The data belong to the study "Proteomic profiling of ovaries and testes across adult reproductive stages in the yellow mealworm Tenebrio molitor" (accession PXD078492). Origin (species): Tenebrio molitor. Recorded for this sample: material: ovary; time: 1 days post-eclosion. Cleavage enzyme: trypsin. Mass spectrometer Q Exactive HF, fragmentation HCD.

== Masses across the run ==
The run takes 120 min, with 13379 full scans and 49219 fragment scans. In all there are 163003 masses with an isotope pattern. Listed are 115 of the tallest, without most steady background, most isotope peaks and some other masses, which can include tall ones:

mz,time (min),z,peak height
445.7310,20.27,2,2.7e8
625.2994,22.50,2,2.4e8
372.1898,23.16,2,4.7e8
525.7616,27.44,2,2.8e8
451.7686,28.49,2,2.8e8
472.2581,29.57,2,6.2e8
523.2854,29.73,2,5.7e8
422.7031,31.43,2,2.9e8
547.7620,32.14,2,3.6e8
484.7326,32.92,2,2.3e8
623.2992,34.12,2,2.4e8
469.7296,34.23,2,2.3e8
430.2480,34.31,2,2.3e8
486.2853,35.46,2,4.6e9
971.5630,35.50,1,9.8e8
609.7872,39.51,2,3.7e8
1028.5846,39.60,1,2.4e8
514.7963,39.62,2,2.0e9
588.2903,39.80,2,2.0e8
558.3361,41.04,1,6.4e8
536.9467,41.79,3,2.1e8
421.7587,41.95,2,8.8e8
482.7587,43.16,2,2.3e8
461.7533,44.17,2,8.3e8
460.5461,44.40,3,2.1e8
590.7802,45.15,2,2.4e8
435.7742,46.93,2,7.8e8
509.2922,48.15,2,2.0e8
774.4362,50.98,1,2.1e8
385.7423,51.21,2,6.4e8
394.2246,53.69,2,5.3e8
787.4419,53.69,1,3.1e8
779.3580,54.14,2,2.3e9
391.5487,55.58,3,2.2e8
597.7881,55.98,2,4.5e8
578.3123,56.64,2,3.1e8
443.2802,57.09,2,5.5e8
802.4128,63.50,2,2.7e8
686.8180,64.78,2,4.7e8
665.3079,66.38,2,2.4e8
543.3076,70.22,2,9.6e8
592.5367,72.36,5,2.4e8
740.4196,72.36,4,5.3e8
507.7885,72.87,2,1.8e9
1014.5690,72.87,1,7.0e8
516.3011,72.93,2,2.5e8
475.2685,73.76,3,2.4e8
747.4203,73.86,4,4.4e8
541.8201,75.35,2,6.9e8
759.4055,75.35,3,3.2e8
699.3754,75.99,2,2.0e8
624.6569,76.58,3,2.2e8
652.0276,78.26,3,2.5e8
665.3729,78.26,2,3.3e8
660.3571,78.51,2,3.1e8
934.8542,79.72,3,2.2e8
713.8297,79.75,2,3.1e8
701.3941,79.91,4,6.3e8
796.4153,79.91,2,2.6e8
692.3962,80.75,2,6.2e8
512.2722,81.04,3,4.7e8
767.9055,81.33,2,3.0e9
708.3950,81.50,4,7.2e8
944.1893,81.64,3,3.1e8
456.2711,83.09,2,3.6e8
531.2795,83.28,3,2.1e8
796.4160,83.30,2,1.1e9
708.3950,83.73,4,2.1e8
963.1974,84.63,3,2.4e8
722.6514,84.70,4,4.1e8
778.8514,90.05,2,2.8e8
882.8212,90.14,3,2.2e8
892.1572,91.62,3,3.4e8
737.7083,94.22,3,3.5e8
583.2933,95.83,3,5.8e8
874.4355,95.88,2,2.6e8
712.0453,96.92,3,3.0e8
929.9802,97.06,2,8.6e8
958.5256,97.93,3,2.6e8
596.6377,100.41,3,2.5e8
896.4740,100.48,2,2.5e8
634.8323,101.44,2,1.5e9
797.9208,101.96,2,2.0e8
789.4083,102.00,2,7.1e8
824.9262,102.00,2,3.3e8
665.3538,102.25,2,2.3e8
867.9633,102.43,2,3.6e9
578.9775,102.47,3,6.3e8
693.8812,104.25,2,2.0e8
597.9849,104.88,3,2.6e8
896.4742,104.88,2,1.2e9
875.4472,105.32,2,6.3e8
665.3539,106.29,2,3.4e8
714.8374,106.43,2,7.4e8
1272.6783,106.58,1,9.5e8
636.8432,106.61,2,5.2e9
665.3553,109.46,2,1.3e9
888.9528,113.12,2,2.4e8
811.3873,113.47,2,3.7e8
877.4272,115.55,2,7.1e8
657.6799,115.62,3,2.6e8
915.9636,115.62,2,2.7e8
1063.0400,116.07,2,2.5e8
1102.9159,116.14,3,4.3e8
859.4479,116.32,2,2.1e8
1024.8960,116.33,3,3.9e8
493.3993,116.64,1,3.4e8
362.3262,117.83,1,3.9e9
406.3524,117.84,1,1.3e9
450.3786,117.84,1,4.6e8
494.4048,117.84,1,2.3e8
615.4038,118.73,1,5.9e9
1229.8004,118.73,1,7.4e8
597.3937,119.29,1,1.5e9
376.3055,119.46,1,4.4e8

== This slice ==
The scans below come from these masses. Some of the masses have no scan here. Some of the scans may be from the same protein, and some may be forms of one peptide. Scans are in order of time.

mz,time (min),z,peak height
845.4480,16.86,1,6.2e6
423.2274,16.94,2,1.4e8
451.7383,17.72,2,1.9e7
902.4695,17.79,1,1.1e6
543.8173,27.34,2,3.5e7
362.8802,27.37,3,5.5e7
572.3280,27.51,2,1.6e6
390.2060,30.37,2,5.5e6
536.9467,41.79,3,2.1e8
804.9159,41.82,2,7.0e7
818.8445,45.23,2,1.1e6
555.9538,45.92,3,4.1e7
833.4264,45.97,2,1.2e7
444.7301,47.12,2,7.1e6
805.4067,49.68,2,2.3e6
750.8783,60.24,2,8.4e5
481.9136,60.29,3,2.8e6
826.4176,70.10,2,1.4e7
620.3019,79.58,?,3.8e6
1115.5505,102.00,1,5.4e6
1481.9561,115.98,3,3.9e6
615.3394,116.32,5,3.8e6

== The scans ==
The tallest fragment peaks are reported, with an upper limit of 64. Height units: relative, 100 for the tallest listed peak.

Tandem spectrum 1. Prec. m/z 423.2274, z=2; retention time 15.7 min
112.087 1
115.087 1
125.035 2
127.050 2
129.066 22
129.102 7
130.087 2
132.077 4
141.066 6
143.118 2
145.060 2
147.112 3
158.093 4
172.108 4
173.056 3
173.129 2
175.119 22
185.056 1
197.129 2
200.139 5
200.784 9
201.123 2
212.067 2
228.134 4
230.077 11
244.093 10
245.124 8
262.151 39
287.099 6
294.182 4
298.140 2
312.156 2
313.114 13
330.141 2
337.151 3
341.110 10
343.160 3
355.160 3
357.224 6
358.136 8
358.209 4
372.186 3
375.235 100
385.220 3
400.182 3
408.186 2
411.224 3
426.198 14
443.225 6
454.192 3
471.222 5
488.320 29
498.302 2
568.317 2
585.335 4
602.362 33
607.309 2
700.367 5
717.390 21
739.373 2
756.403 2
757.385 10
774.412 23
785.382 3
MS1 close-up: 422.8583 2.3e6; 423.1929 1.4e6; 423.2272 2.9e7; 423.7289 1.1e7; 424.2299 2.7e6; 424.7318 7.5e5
Fragment annotation:
375.235,y3
262.151,y2
602.362,y5
488.320,y4
774.412,y7
129.066,b2
175.119,y1
717.390,y6
230.077,internal DN
244.093,b3
757.385,y7-NH3
341.110,b4-NH3
245.124,y2-NH3
358.136,b4
287.099,internal GDN
357.224,y3-H2O
443.225,a5
200.139,internal NI-CO
471.222,b5
700.367,y6-NH3
358.209,y3-NH3
585.335,y5-NH3
228.134,internal NI
158.093,y1-NH3
454.192,b5-NH3
400.182,internal GDNI
343.160,internal DNI
173.056,internal GD
330.141,a4
756.403,y7-H2O
173.129,internal IS-CO
201.123,internal IS
145.060,internal GD-CO
112.087,immonium R-NH3
Sequence: AGDNIISR
Estimated confidence: 0.99
Source protein: Hexamerin 2 (Q95PI7)

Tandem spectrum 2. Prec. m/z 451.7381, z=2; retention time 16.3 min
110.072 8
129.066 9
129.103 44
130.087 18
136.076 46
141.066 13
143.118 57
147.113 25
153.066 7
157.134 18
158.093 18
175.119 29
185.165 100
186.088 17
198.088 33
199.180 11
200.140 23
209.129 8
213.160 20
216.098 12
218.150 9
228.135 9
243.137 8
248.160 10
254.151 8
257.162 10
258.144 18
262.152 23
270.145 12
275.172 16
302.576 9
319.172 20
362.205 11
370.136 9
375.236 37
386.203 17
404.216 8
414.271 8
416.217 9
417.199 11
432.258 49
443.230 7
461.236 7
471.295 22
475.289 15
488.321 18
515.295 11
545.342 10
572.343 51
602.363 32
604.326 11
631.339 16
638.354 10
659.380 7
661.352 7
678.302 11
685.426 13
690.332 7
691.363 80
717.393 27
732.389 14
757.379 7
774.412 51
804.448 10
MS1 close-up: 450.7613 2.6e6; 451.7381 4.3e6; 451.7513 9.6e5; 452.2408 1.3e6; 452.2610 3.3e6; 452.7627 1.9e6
Against scan 1, the neutral mass is about 57.02 Da heavier. Recurring here: scan 1's y1, y2, y3, y4, y5, y6 and y7. Moved by the same mass: scan 1's b2 to 186.088.
Fragment annotation:
774.412,y7
375.236,y3
602.363,y5
175.119,y1
717.393,y6
262.152,y2
471.295,y4-NH3
488.321,y4
158.093,a2
186.088,b2
129.066,b1
757.379,y7-NH3
443.230,precursor-NH3²⁺
Sequence: [Carbamidomethyl]-AGDNIISR
Estimated confidence: 0.80
Source protein: Hexamerin 2 (Q95PI7), if the peptide is right

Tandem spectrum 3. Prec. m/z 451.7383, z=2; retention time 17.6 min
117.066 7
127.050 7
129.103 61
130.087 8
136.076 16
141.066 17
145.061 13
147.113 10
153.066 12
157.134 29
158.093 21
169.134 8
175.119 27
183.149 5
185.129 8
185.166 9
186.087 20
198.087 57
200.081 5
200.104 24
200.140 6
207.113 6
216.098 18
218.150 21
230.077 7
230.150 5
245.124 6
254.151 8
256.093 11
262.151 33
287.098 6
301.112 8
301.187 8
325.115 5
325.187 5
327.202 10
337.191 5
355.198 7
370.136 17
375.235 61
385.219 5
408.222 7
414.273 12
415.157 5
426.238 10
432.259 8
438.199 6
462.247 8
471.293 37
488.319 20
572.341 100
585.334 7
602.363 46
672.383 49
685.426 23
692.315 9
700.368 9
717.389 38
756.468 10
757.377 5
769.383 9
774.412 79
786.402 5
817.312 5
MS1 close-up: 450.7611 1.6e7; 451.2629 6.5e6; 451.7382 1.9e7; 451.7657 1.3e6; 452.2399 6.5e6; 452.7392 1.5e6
Compared with scan 1, the neutral mass is about 57.02 Da heavier. Shared peaks include scan 1's y1, y2, y3, y4, y5, y6 and y7. Moved by the same mass: scan 1's b2 to 186.087, b3 to 301.112, b4 to 415.157.
Fragment annotation:
774.412,y7
375.235,y3
602.363,y5
717.389,y6
471.293,y4-NH3
262.151,y2
175.119,y1
158.093,a2
488.319,y4
186.087,b2
700.368,y6-NH3
301.112,b3
585.334,y5-NH3
287.098,internal GDN
245.124,y2-NH3
415.157,b4
Sequence: [Carbamidomethyl]-AGDNIISR
Estimated confidence: 0.85
Source protein: Hexamerin 2 (Q95PI7)

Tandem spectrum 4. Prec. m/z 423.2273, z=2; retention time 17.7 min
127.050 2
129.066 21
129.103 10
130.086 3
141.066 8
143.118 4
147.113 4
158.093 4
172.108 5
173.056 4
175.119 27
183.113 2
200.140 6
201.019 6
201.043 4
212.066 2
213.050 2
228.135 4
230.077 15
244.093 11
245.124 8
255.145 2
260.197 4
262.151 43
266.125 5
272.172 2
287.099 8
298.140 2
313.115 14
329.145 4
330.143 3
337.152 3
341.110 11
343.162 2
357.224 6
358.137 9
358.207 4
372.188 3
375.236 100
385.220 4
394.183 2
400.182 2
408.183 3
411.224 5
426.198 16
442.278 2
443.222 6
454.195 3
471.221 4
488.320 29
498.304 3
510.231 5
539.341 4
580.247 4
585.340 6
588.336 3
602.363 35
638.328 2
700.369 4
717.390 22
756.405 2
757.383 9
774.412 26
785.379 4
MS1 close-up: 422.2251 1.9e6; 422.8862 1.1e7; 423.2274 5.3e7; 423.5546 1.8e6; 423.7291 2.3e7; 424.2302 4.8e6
Same precursor as scan 1, but 2 min later. Shared peaks include scan 1's b5, y1, y2, y3, y4, y5, y6 and y7.
Fragment annotation:
375.236,y3
262.151,y2
602.363,y5
488.320,y4
175.119,y1
774.412,y7
717.390,y6
129.066,b2
230.077,internal DN
341.110,b4-NH3
244.093,b3
358.137,b4
757.383,y7-NH3
287.099,internal GDN
245.124,y2-NH3
585.340,y5-NH3
443.222,a5
357.224,y3-H2O
200.140,internal NI-CO
700.369,y6-NH3
228.135,internal NI
471.221,b5
358.207,y3-NH3
158.093,y1-NH3
173.056,internal GD
454.195,b5-NH3
330.143,a4
343.162,internal DNI
400.182,internal GDNI
756.405,y7-H2O
Sequence: AGDNIISR
Estimated confidence: 0.99
Source protein: Hexamerin 2 (Q95PI7)

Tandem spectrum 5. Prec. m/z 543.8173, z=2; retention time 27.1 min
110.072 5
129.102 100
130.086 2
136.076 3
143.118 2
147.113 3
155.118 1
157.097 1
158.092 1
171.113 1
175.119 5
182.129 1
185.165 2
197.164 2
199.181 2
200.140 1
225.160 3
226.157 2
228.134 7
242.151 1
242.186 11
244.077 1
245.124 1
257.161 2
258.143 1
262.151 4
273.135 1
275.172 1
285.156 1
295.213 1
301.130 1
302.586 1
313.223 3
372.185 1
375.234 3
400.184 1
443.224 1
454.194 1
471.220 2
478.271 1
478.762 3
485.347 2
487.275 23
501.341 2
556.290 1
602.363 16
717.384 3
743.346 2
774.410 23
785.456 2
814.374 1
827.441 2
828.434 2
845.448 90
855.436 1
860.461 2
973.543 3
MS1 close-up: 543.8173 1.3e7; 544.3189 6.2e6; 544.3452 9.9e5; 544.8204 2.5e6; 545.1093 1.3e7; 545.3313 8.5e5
Against scan 3, this peptide measures about 184.16 Da heavier. Shared peaks include that scan's y1, y2, y3, y5, y6 and y7.
Fragment annotation:
845.448,y8
774.410,y7
487.275,y9²⁺
602.363,y5
242.186,b2
228.134,internal NI
175.119,y1
262.151,y2
478.762,y9-NH3²⁺
313.223,b3
717.384,y6
375.234,y3
973.543,y9
225.160,b2-NH3
827.441,y8-H2O
257.161,internal KAG
400.184,internal GDNI
478.271,y9-H2O²⁺
158.092,y1-NH3
295.213,b3-H2O
372.185,internal KAGD
245.124,y2-NH3
200.140,internal KA
Sequence: LKAGDNIISR
Estimated confidence: 0.99
Source protein: Hexamerin 2 (Q95PI7)

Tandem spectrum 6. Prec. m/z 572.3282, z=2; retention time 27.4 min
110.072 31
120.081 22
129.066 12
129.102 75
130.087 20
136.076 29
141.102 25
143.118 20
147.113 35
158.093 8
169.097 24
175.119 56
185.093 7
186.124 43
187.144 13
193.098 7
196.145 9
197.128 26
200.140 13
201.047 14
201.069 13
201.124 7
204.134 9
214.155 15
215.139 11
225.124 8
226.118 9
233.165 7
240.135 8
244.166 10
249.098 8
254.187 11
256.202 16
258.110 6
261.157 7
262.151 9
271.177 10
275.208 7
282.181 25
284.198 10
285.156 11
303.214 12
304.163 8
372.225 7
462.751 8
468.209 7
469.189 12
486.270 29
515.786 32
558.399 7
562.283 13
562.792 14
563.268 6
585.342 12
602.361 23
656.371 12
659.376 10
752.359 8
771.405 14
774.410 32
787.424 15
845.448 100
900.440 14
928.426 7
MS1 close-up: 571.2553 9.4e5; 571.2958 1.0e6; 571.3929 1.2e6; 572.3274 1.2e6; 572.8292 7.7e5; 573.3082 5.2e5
Fragment annotation:
845.448,y8
175.119,y1
774.410,y7
282.181,b2-NH3
602.361,y5
143.118,a1
262.151,y2
158.093,y1-NH3
Sequence: [Carbamidomethyl]-LKAGDNIISR
Estimated confidence: 0.40
Not ruled out: LK[Carbamidomethyl]AGDNIISR 0.35
The doubt is over which residue is modified.
Source protein: Hexamerin 2 (Q95PI7), if the peptide is right

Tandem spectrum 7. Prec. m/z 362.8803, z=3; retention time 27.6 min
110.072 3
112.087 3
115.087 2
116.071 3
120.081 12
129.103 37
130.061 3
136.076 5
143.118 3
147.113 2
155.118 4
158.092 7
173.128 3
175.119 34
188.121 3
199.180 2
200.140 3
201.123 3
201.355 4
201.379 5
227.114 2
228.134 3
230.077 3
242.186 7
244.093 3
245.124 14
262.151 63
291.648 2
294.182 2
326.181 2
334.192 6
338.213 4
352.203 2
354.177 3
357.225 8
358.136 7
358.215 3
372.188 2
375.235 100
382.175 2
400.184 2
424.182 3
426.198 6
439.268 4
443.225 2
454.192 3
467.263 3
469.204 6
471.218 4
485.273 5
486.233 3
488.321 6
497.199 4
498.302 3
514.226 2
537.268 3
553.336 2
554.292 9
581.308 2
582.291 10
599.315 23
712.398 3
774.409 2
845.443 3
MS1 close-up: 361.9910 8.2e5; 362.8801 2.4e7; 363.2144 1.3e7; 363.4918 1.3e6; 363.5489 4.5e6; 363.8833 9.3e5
The same neutral mass as scan 5, in a different charge state. Recurring here: scan 5's b2, y1, y2, y3, y7 and y8.
Fragment annotation:
375.235,y3
262.151,y2
175.119,y1
599.315,b6
245.124,y2-NH3
582.291,b6-NH3
357.225,y3-H2O
158.092,y1-NH3
358.136,internal AGDN
242.186,b2
488.321,y4
485.273,b5
201.123,internal IS
712.398,b7
200.140,internal KA
228.134,internal NI
112.087,immonium R-NH3
230.077,internal DN
188.121,y3²⁺
467.263,b5-H2O
845.443,y8
244.093,internal AGD
173.128,internal IS-CO
581.308,b6-H2O
774.409,y7
291.648,b6-NH3²⁺
372.188,internal KAGD
400.184,internal GDNI
Sequence: LKAGDNIISR
Estimated confidence: 0.98
Source protein: Hexamerin 2 (Q95PI7)

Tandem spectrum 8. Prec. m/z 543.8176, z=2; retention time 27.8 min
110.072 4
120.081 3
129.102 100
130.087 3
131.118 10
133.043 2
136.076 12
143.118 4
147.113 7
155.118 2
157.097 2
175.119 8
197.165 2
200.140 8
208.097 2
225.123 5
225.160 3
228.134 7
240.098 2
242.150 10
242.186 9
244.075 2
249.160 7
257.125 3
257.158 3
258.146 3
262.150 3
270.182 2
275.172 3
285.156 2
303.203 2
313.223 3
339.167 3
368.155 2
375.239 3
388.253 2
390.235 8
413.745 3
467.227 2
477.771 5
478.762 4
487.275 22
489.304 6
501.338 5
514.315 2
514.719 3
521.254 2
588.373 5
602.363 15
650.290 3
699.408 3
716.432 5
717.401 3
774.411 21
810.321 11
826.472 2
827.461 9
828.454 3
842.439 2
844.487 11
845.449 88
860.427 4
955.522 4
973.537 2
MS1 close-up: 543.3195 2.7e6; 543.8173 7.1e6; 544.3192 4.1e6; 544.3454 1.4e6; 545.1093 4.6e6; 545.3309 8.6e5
The same precursor as scan 5. The peaks in common include scan 5's y1, y2, y3, y5, y7, y8, y9 and y9²⁺.
Fragment annotation:
845.449,y8
487.275,y9²⁺
774.411,y7
602.363,y5
242.186,b2
175.119,y1
478.762,y9-NH3²⁺
313.223,b3
262.150,y2
375.239,y3
225.160,b2-NH3
973.537,y9
Sequence: LKAGDNIISR
Estimated confidence: 0.99
Source protein: Hexamerin 2 (Q95PI7)

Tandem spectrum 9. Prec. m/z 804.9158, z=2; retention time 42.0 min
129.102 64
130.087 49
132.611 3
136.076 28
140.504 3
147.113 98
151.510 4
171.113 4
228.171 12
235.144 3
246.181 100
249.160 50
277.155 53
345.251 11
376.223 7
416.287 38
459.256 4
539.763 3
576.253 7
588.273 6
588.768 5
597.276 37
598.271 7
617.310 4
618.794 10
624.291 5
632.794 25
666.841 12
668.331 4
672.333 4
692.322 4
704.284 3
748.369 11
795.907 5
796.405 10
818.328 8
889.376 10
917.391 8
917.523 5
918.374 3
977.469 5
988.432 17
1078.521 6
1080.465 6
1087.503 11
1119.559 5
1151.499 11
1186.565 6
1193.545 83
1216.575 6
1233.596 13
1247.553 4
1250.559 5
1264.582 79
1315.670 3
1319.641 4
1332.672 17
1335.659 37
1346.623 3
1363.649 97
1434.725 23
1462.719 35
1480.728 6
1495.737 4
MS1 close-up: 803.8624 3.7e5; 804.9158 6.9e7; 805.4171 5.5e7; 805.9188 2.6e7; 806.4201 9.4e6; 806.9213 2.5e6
Fragment annotation:
246.181,y2
147.113,y1
1363.649,b12
1193.545,b10
1264.582,b11
129.102,y1-H2O
277.155,b2
249.160,a2
130.087,y1-NH3
416.287,y4
597.276,b10²⁺
1335.659,a12
1462.719,b13
136.076,immonium Y
632.794,b11²⁺
1434.725,a13
1332.672,y12
228.171,y2-H2O
666.841,y12²⁺
748.369,y13²⁺
345.251,y3
796.405,precursor-NH3²⁺
376.223,b3
1078.521,b9
1216.575,y11-NH3
588.273,b10-H2O²⁺
977.469,b8
588.768,b10-NH3²⁺
1119.559,y10
795.907,precursor-H2O²⁺
617.310,y11²⁺
1495.737,y13
459.256,y8²⁺
171.113,internal AV
1247.553,b11-NH3
692.322,b6
539.763,b9²⁺
1346.623,b12-NH3
Sequence: IYVNSDRETDAVVK
Estimated confidence: 0.99
Source protein: Hexamerin 2 (Q95PI7)

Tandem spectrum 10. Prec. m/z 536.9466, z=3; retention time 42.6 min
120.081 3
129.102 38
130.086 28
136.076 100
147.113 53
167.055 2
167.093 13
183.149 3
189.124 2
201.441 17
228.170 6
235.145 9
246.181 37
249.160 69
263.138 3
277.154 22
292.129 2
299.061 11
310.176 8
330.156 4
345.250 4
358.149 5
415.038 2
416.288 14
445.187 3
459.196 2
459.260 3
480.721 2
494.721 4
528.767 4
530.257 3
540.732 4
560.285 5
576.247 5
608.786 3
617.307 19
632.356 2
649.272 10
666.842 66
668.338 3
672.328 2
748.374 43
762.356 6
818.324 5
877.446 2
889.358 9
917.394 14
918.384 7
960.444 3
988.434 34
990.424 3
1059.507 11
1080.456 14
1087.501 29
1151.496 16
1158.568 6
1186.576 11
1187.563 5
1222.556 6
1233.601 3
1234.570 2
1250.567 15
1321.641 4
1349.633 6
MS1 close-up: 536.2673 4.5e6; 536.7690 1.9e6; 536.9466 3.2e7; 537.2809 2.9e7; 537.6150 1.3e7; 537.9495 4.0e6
The same neutral mass as scan 9, in a different charge state. Shared peaks include scan 9's y1, y2, y3, y4, y8²⁺, y11²⁺, y12²⁺ and y13²⁺.
Fragment annotation:
136.076,immonium Y
249.160,a2
666.842,y12²⁺
147.113,y1
748.374,y13²⁺
129.102,y1-H2O
246.181,y2
130.086,y1-NH3
277.154,b2
617.307,y11²⁺
416.288,y4
235.145,internal YV-CO
228.170,y2-H2O
560.285,y10²⁺
345.250,y3
960.444,b8-NH3
1233.601,y11
263.138,internal YV
459.260,y8²⁺
480.721,b8-NH3²⁺
632.356,y6
Sequence: IYVNSDRETDAVVK
Estimated confidence: 0.99
Source protein: Hexamerin 2 (Q95PI7)

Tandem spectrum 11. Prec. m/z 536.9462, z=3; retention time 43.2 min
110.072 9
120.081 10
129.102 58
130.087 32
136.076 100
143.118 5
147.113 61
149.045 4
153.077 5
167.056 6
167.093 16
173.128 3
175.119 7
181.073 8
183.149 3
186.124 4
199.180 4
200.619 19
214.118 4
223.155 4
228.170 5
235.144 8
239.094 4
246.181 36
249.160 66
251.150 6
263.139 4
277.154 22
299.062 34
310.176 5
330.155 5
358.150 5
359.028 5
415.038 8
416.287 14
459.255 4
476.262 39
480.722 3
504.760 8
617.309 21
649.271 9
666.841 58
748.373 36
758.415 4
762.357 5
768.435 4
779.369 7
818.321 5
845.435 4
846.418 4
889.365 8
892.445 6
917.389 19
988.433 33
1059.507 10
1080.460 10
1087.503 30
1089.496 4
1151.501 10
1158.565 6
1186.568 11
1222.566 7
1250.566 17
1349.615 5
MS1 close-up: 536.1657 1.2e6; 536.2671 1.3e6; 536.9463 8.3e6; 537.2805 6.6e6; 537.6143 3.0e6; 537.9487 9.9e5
Same neutral mass as scan 9, at another charge. Recurring here: that scan's b2, y1, y2, y4, y8²⁺, y11²⁺, y12²⁺ and y13²⁺.
Fragment annotation:
136.076,immonium Y
249.160,a2
147.113,y1
129.102,y1-H2O
666.841,y12²⁺
748.373,y13²⁺
246.181,y2
130.087,y1-NH3
277.154,b2
617.309,y11²⁺
416.287,y4
235.144,internal YV-CO
228.170,y2-H2O
459.255,y8²⁺
214.118,internal VN
263.139,internal YV
186.124,internal VN-CO
173.128,y3²⁺
480.722,b8-NH3²⁺
Sequence: IYVNSDRETDAVVK
Estimated confidence: 0.99
Source protein: Hexamerin 2 (Q95PI7)

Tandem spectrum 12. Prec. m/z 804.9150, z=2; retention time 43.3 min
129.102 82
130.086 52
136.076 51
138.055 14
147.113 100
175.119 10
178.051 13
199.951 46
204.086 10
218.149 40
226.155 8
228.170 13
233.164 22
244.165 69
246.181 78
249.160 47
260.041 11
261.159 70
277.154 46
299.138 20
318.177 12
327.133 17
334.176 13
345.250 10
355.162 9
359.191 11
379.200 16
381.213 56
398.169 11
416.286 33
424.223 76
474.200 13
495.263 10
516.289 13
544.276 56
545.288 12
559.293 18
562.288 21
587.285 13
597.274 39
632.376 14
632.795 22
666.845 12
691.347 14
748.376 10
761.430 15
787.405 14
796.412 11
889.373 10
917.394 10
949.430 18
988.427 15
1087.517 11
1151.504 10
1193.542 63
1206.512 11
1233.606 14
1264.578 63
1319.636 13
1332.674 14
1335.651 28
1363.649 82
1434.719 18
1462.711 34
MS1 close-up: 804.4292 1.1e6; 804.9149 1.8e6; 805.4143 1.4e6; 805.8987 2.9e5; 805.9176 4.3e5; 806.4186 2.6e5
Same neutral mass as scan 11, in a different charge state and at about the same time. Recurring here: scan 11's b2, y1, y2, y4, y12²⁺ and y13²⁺.
Fragment annotation:
147.113,y1
1363.649,b12
129.102,y1-H2O
246.181,y2
1264.578,b11
1193.542,b10
130.086,y1-NH3
136.076,immonium Y
249.160,a2
277.154,b2
597.274,b10²⁺
1462.711,b13
416.286,y4
1335.651,a12
632.795,b11²⁺
1434.719,a13
1233.606,y11
1332.674,y12
228.170,y2-H2O
666.845,y12²⁺
345.250,y3
748.376,y13²⁺
Sequence: IYVNSDRETDAVVK
Estimated confidence: 0.99
Source protein: Hexamerin 2 (Q95PI7)

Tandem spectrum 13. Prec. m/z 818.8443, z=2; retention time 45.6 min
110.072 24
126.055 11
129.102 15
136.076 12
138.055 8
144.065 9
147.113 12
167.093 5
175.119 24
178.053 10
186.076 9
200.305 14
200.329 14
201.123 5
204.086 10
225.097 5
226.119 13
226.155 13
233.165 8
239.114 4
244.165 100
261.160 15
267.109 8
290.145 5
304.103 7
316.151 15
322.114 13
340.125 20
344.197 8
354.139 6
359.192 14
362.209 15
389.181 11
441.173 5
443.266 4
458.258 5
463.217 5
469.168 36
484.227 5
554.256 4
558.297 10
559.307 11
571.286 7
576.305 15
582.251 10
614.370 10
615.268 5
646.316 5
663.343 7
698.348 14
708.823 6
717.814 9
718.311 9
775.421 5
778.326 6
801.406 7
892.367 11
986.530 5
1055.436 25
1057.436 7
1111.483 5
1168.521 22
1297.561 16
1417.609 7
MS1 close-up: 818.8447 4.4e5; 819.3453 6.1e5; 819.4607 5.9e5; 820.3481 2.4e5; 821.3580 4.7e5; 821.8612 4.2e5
Fragment annotation:
469.168,b4
1055.436,y7
110.072,immonium H
175.119,y1
1168.521,y8
340.125,b3
1297.561,y9
322.114,b3-H2O
136.076,immonium Y
892.367,y6
582.251,b5
718.311,y10²⁺ 13C
717.814,y10²⁺
354.139,internal SHE
778.326,y5
290.145,y2
484.227,y3
615.268,y4
441.173,a4
554.256,a5
Sequence: DSHEIYNYMH[Carbamidomethyl]DR
Estimated confidence: 0.70
Source protein: Hexamerin 2 (Q95PI7), if the peptide is right

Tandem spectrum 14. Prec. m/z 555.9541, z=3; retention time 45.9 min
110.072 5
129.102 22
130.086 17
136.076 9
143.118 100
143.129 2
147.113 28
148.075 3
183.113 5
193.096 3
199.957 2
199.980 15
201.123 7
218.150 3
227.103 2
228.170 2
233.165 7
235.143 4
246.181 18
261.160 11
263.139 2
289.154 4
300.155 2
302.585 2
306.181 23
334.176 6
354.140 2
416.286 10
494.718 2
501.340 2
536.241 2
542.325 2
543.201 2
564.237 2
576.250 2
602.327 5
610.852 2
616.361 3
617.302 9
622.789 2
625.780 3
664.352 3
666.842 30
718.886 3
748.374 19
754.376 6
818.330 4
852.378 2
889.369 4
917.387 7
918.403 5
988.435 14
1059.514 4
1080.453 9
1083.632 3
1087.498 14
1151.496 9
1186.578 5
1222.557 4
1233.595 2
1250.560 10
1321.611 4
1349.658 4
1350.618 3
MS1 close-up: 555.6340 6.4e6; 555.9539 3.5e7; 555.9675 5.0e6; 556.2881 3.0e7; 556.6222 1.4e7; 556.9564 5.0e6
Relative to scan 10, this peptide measures about 57.02 Da heavier. Shared peaks include scan 10's y1, y2, y4, y11, y11²⁺, y12²⁺ and y13²⁺. Shifted by that mass: that scan's b2 to 334.176.
Fragment annotation:
143.118,a1
666.842,y12²⁺
147.113,y1
306.181,a2
129.102,y1-H2O
748.374,y13²⁺
246.181,y2
130.086,y1-NH3
1250.560,b10
416.286,y4
617.302,y11²⁺
136.076,immonium Y
334.176,b2
235.143,internal YV-CO
1321.611,b11
625.780,b10²⁺
228.170,y2-H2O
263.139,internal YV
1233.595,y11
Sequence: [Carbamidomethyl]-IYVNSDRETDAVVK
Estimated confidence: 0.85
Source protein: Hexamerin 2 (Q95PI7)

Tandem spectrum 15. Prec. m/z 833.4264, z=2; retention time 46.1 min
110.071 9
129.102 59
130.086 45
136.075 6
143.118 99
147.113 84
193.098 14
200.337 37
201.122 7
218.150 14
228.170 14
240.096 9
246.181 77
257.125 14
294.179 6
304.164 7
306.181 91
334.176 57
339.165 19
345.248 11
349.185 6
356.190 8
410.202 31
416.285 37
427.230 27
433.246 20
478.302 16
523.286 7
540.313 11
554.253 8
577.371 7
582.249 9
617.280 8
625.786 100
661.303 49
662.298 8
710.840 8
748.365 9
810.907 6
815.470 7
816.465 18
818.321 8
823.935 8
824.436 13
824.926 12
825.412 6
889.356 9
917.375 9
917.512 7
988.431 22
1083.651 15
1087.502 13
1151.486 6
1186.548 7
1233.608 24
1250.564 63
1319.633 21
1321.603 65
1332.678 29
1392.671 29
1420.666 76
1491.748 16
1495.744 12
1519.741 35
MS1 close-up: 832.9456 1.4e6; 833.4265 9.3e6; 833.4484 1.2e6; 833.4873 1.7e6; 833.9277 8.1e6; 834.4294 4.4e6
Same neutral mass as scan 14, at another charge and at about the same time. Recurring here: scan 14's b10, b10²⁺, b11, y1, y2, y4, y11 and y13²⁺.
Fragment annotation:
625.786,b10²⁺
143.118,a1
306.181,a2
147.113,y1
246.181,y2
1420.666,b12
1321.603,b11
1250.564,b10
129.102,y1-H2O
334.176,b2
661.303,b11²⁺
130.086,y1-NH3
416.285,y4
1519.741,b13
1332.678,y12
1392.671,a12
1233.608,y11
433.246,b3
1491.748,a13
228.170,y2-H2O
1495.744,y13
345.248,y3
748.365,y13²⁺
710.840,b12²⁺
617.280,b10-NH3²⁺
917.512,y8
136.075,immonium Y
Sequence: [Carbamidomethyl]-IYVNSDRETDAVVK
Estimated confidence: 0.85
Source protein: Hexamerin 2 (Q95PI7)

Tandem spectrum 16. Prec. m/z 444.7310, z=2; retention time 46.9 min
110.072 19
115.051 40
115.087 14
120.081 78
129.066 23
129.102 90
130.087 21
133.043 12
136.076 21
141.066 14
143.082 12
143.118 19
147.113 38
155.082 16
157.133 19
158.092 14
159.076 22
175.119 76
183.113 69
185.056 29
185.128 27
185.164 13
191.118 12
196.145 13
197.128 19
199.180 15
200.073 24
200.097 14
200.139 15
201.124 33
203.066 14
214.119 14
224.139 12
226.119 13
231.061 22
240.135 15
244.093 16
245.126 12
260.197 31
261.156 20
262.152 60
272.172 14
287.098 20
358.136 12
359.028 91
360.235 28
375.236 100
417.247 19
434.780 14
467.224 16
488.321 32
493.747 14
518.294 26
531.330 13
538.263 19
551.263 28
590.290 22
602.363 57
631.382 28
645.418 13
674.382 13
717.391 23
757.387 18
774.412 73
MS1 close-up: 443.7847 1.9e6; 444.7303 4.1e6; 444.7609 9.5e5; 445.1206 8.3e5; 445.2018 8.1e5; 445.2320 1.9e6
Compared with scan 3, this peptide measures about 14.01 Da lighter. Shared peaks include that scan's y1, y2, y3, y4, y5, y6 and y7. Shifted by that mass: scan 3's b3 to 287.098.
Fragment annotation:
375.236,y3
175.119,y1
774.412,y7
262.152,y2
602.363,y5
115.051,b1
488.321,y4
717.391,y6
287.098,b3
757.387,y7-NH3
158.092,y1-NH3
245.126,y2-NH3
Sequence: [Carbamyl]-AGDNIISR
Estimated confidence: 0.90
Source protein: Hexamerin 2 (Q95PI7)

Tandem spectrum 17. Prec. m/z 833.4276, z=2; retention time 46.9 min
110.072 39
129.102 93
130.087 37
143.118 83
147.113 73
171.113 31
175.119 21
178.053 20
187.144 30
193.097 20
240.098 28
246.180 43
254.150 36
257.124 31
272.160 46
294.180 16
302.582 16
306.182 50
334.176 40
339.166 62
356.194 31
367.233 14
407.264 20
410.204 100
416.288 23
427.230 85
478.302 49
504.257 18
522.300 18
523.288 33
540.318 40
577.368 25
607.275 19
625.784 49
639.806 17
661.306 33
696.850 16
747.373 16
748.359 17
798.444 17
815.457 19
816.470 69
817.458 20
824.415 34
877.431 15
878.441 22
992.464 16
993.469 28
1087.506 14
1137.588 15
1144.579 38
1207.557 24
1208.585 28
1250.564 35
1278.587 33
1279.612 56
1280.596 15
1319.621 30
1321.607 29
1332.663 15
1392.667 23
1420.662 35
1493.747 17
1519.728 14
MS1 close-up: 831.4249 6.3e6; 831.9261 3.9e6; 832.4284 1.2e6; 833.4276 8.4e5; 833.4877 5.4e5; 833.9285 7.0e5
Fragment annotation:
129.102,y1-H2O
143.118,a1
147.113,y1
306.182,a2
625.784,b10²⁺
246.180,y2
334.176,b2
130.087,y1-NH3
1250.564,b10
1420.662,b12
824.415,precursor-H2O²⁺
661.306,b11²⁺
171.113,b1
1321.607,b11
1392.667,a12
416.288,y4
748.359,y13²⁺
1332.663,y12
1519.728,b13
Sequence: [Carbamidomethyl]-IYVNSDRETDAVVK
Estimated confidence: 0.35
Source protein: Hexamerin 2 (Q95PI7), if the peptide is right

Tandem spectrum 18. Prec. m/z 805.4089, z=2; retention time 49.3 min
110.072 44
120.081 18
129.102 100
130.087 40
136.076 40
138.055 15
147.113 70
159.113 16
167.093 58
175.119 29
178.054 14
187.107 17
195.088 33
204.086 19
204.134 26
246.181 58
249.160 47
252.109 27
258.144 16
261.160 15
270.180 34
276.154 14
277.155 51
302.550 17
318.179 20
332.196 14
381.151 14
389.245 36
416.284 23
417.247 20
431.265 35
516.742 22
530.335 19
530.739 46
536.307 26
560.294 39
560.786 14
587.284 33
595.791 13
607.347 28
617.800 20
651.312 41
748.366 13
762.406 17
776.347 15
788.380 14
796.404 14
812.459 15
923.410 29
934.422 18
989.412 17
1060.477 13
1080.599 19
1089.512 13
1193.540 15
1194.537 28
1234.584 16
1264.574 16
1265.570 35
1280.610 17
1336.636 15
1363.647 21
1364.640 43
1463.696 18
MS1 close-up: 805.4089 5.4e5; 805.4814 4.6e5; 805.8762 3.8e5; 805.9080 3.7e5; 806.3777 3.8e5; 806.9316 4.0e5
Relative to scan 10, this peptide measures about 0.99 Da heavier. Shared peaks include that scan's b2, y1, y2, y4 and y10²⁺. Moved by the same mass, divided by the ion's charge: that scan's y11 to 1234.584, y11²⁺ to 617.800.
Fragment annotation:
129.102,y1-H2O
147.113,y1
246.181,y2
277.155,b2
249.160,a2
1364.640,b12
130.087,y1-NH3
136.076,immonium Y
560.294,y10²⁺
1265.570,b11
270.180,internal AVV
1194.537,b10
416.284,y4
617.800,y11²⁺
1463.696,b13
1234.584,y11
1336.636,a12
796.404,precursor-H2O²⁺
Sequence: IYVN[Deamidated]SDRETDAVVK
Estimated confidence: 0.85
Source protein: Hexamerin 2 (Q95PI7)

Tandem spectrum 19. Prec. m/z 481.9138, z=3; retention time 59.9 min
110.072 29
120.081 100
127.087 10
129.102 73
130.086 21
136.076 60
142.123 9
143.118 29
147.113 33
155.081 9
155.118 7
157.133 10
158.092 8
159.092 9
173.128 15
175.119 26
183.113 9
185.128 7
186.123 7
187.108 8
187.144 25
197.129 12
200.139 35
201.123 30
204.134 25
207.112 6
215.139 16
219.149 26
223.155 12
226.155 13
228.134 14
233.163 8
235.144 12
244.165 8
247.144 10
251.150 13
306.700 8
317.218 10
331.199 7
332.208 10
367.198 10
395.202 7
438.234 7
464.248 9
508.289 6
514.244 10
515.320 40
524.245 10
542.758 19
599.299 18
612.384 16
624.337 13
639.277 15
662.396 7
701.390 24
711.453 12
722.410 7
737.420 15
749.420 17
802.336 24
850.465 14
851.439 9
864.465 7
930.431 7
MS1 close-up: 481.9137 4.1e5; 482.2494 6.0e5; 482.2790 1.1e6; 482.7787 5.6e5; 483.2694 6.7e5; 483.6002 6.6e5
Fragment annotation:
120.081,immonium F
136.076,immonium Y
219.149,a2
175.119,y1
802.336,y6
542.758,y9²⁺
599.299,y10²⁺
639.277,y5
247.144,b2
524.245,y4
514.244,y8²⁺
158.092,y1-NH3
395.202,y3
930.431,y7
Sequence: VFLGPKYDEYGR
Estimated confidence: 0.99
Source protein: Hexamerin 2 (Q95PI7)

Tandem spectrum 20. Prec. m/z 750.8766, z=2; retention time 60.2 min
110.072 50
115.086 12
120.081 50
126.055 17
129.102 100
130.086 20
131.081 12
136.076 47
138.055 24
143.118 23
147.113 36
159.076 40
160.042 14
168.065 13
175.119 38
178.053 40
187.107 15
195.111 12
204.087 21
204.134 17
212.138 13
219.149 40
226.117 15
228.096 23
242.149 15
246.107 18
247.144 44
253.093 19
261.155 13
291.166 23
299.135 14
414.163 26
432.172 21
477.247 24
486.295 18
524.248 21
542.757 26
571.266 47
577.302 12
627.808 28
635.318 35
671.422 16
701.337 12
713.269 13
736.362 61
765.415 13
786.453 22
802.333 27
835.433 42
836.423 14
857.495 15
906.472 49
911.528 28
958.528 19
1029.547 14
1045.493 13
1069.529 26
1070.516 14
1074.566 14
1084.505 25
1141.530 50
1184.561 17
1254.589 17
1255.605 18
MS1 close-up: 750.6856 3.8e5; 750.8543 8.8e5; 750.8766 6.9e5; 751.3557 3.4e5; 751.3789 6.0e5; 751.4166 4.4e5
Against scan 19, this peptide measures about 57.02 Da heavier. Recurring here: that scan's b2, y1, y4 and y6. Shifted by that mass, divided by the ion's charge: that scan's y8²⁺ to 542.757, y9²⁺ to 571.266, y10²⁺ to 627.808.
Fragment annotation:
120.081,immonium F
1141.530,y9
136.076,immonium Y
571.266,y9²⁺
247.144,b2
219.149,a2
175.119,y1
635.318,b10²⁺
627.808,y10²⁺
802.333,y6
542.757,y8²⁺
1084.505,y8
524.248,y4
701.337,y11²⁺
Sequence: VFLGPK[Carbamidomethyl]YDEYGR
Estimated confidence: 0.60
Not ruled out: VFLGPKYD[Carbamidomethyl]EYGR 0.15
The doubt is over which residue is modified.
Source protein: Hexamerin 2 (Q95PI7), if the peptide is right

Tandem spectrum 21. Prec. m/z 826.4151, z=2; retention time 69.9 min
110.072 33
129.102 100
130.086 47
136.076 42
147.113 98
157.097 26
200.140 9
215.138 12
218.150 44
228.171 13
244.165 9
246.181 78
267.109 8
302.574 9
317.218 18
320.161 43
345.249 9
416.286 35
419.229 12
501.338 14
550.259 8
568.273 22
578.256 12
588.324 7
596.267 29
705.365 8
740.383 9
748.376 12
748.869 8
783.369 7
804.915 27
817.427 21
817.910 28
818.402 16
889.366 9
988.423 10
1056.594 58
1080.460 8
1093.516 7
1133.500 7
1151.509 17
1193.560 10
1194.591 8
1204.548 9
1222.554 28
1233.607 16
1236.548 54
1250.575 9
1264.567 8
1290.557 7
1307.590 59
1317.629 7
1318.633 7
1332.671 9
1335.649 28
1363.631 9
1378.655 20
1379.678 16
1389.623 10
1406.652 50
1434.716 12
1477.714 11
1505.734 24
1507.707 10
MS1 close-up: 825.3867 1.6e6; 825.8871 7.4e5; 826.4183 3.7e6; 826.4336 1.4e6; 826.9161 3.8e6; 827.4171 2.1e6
Compared with scan 15, the neutral mass is about 14.02 Da lighter. Shared peaks include that scan's y1, y2, y3, y4, y11, y12 and y13²⁺. Shifted by that mass: that scan's b2 to 320.161, b3 to 419.229, b10 to 1236.548, b11 to 1307.590, b12 to 1406.652.
Fragment annotation:
129.102,a1
147.113,y1
246.181,y2
1307.590,b11
1236.548,b10
1406.652,b12
130.086,y1-NH3
320.161,b2
136.076,immonium Y
416.286,y4
817.910,precursor-NH3²⁺
157.097,b1
1505.734,b13
1378.655,a12
1233.607,y11
228.171,y2-H2O
419.229,b3
748.376,y13²⁺
1389.623,b12-NH3
345.249,y3
1332.671,y12
1290.557,b11-NH3
Sequence: [Carbamyl]-IYVNSDRETDAVVK
Estimated confidence: 0.90
Source protein: Hexamerin 2 (Q95PI7)

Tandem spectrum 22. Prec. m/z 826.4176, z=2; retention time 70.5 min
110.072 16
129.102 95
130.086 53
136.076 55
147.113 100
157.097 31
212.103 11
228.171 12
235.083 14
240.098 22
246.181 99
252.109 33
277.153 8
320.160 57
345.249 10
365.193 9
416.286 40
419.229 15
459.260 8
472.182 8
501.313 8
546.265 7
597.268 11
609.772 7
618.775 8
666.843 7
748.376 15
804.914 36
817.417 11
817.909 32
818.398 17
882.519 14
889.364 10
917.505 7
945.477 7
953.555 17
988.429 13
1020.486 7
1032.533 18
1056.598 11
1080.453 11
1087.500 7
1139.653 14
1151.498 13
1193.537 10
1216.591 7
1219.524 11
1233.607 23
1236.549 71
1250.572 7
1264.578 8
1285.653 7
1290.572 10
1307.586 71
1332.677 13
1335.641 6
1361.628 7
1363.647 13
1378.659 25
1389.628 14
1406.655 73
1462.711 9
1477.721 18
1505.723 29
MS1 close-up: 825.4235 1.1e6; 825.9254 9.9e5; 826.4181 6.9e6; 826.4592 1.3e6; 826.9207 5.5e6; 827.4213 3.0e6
Same precursor as scan 21. The peaks in common include scan 21's b13, y1, y2, y3, y4, y11, y12 and y13²⁺.
Fragment annotation:
147.113,y1
246.181,y2
129.102,a1
1406.655,b12
1236.549,b10
1307.586,b11
320.160,b2
136.076,immonium Y
130.086,y1-NH3
416.286,y4
817.909,precursor-NH3²⁺
157.097,b1
1505.723,b13
1378.659,a12
1233.607,y11
1477.721,y13-H2O
1032.533,y9
748.376,y13²⁺
419.229,b3
1389.628,b12-NH3
1332.677,y12
228.171,y2-H2O
817.417,precursor-H2O²⁺
1219.524,b10-NH3
345.249,y3
459.260,y8²⁺
618.775,b10²⁺
666.843,y12²⁺
917.505,y8
609.772,b10-H2O²⁺
1216.591,y11-NH3
Sequence: [Carbamyl]-IYVNSDRETDAVVK
Estimated confidence: 0.85
Source protein: Hexamerin 2 (Q95PI7)

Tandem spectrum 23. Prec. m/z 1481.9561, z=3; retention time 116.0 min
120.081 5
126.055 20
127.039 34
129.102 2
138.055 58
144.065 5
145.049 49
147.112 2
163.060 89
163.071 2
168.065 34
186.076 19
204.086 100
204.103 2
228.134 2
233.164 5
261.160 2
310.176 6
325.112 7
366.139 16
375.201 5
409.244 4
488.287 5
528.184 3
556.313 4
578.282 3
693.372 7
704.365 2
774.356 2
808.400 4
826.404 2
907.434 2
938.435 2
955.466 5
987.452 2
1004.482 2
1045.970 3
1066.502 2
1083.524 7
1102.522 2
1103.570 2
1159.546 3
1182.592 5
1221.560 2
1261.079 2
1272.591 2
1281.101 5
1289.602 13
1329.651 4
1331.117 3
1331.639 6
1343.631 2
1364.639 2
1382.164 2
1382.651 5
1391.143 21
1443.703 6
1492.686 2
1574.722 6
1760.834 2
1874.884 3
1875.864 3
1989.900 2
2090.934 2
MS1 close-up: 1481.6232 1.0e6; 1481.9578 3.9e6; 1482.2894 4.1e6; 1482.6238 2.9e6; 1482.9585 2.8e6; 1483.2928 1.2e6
Fragment annotation:
204.086,HexNAc oxonium
138.055,HexNAc fragment oxonium
168.065,HexNAc-2H2O oxonium
1391.143,Y1²⁺
186.076,HexNAc-H2O oxonium
366.139,HexHexNAc oxonium
1289.602,Y0²⁺
693.372,y5
1083.524,y8
1443.703,y11
1574.722,y12
310.176,y2
233.164,a2
955.466,y7
120.081,immonium F
488.287,b4
375.201,b3
144.065,HexNAc fragment oxonium
1182.592,y9
808.400,y6
409.244,y3
556.313,y4
1329.651,y10
1159.546,y18²⁺
528.184,Hex2HexNAc oxonium
1874.884,y14
1045.970,y16²⁺
1066.502,y8-NH3
2090.934,y16
1102.522,y17²⁺
261.160,b2
1760.834,y13
228.134,internal IN
987.452,b8-NH3
938.435,y7-NH3
129.102,y1-H2O
147.112,y1
1492.686,Y2²⁺
1004.482,b8
1989.900,y15
704.365,b6
Sequence: FIN[Glycan:HexNAc2Hex9]LTDNWMNFVQFDHFVYK isolated at M+1
Estimated confidence: 0.90
Source protein: Hexamerin 2 (Q95PI7)

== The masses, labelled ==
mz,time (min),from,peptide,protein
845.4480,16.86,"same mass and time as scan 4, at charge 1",AGDNIISR,Hexamerin 2 (Q95PI7)
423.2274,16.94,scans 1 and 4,AGDNIISR,Hexamerin 2 (Q95PI7)
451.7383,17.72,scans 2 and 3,[Carbamidomethyl]-AGDNIISR,Hexamerin 2 (Q95PI7)
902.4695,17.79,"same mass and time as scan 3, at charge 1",[Carbamidomethyl]-AGDNIISR,Hexamerin 2 (Q95PI7)
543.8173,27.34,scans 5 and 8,LKAGDNIISR,Hexamerin 2 (Q95PI7)
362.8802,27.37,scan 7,LKAGDNIISR,Hexamerin 2 (Q95PI7)
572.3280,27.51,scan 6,[Carbamidomethyl]-LKAGDNIISR (only a guess),"Hexamerin 2 (Q95PI7), if the peptide is right"
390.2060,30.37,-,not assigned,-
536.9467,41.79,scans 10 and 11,IYVNSDRETDAVVK,Hexamerin 2 (Q95PI7)
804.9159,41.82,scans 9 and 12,IYVNSDRETDAVVK,Hexamerin 2 (Q95PI7)
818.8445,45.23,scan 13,DSHEIYNYMH[Carbamidomethyl]DR (uncertain),"Hexamerin 2 (Q95PI7), if the peptide is right"
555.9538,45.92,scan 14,[Carbamidomethyl]-IYVNSDRETDAVVK,Hexamerin 2 (Q95PI7)
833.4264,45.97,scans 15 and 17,[Carbamidomethyl]-IYVNSDRETDAVVK,Hexamerin 2 (Q95PI7)
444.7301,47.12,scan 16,[Carbamyl]-AGDNIISR,Hexamerin 2 (Q95PI7)
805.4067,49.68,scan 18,IYVN[Deamidated]SDRETDAVVK,Hexamerin 2 (Q95PI7)
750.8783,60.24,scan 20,VFLGPK[Carbamidomethyl]YDEYGR (uncertain),"Hexamerin 2 (Q95PI7), if the peptide is right"
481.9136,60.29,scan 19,VFLGPKYDEYGR,Hexamerin 2 (Q95PI7)
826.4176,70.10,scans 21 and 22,[Carbamyl]-IYVNSDRETDAVVK,Hexamerin 2 (Q95PI7)
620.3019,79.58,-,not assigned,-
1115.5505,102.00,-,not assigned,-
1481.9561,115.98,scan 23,FIN[Glycan:HexNAc2Hex9]LTDNWMNFVQFDHFVYK isolated at M+1,Hexamerin 2 (Q95PI7)
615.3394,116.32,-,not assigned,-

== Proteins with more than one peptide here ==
- Scans 1, 3, 4, 5, 7, 8, 9, 10, 11, 12, 14, 15, 16, 18, 19, 21, 22 and 23: 5 peptides of Hexamerin 2 (Q95PI7). These scans cover residues 506-561 of its 702 residues. Scans 2, 6, 13, 17 and 20 may belong here too.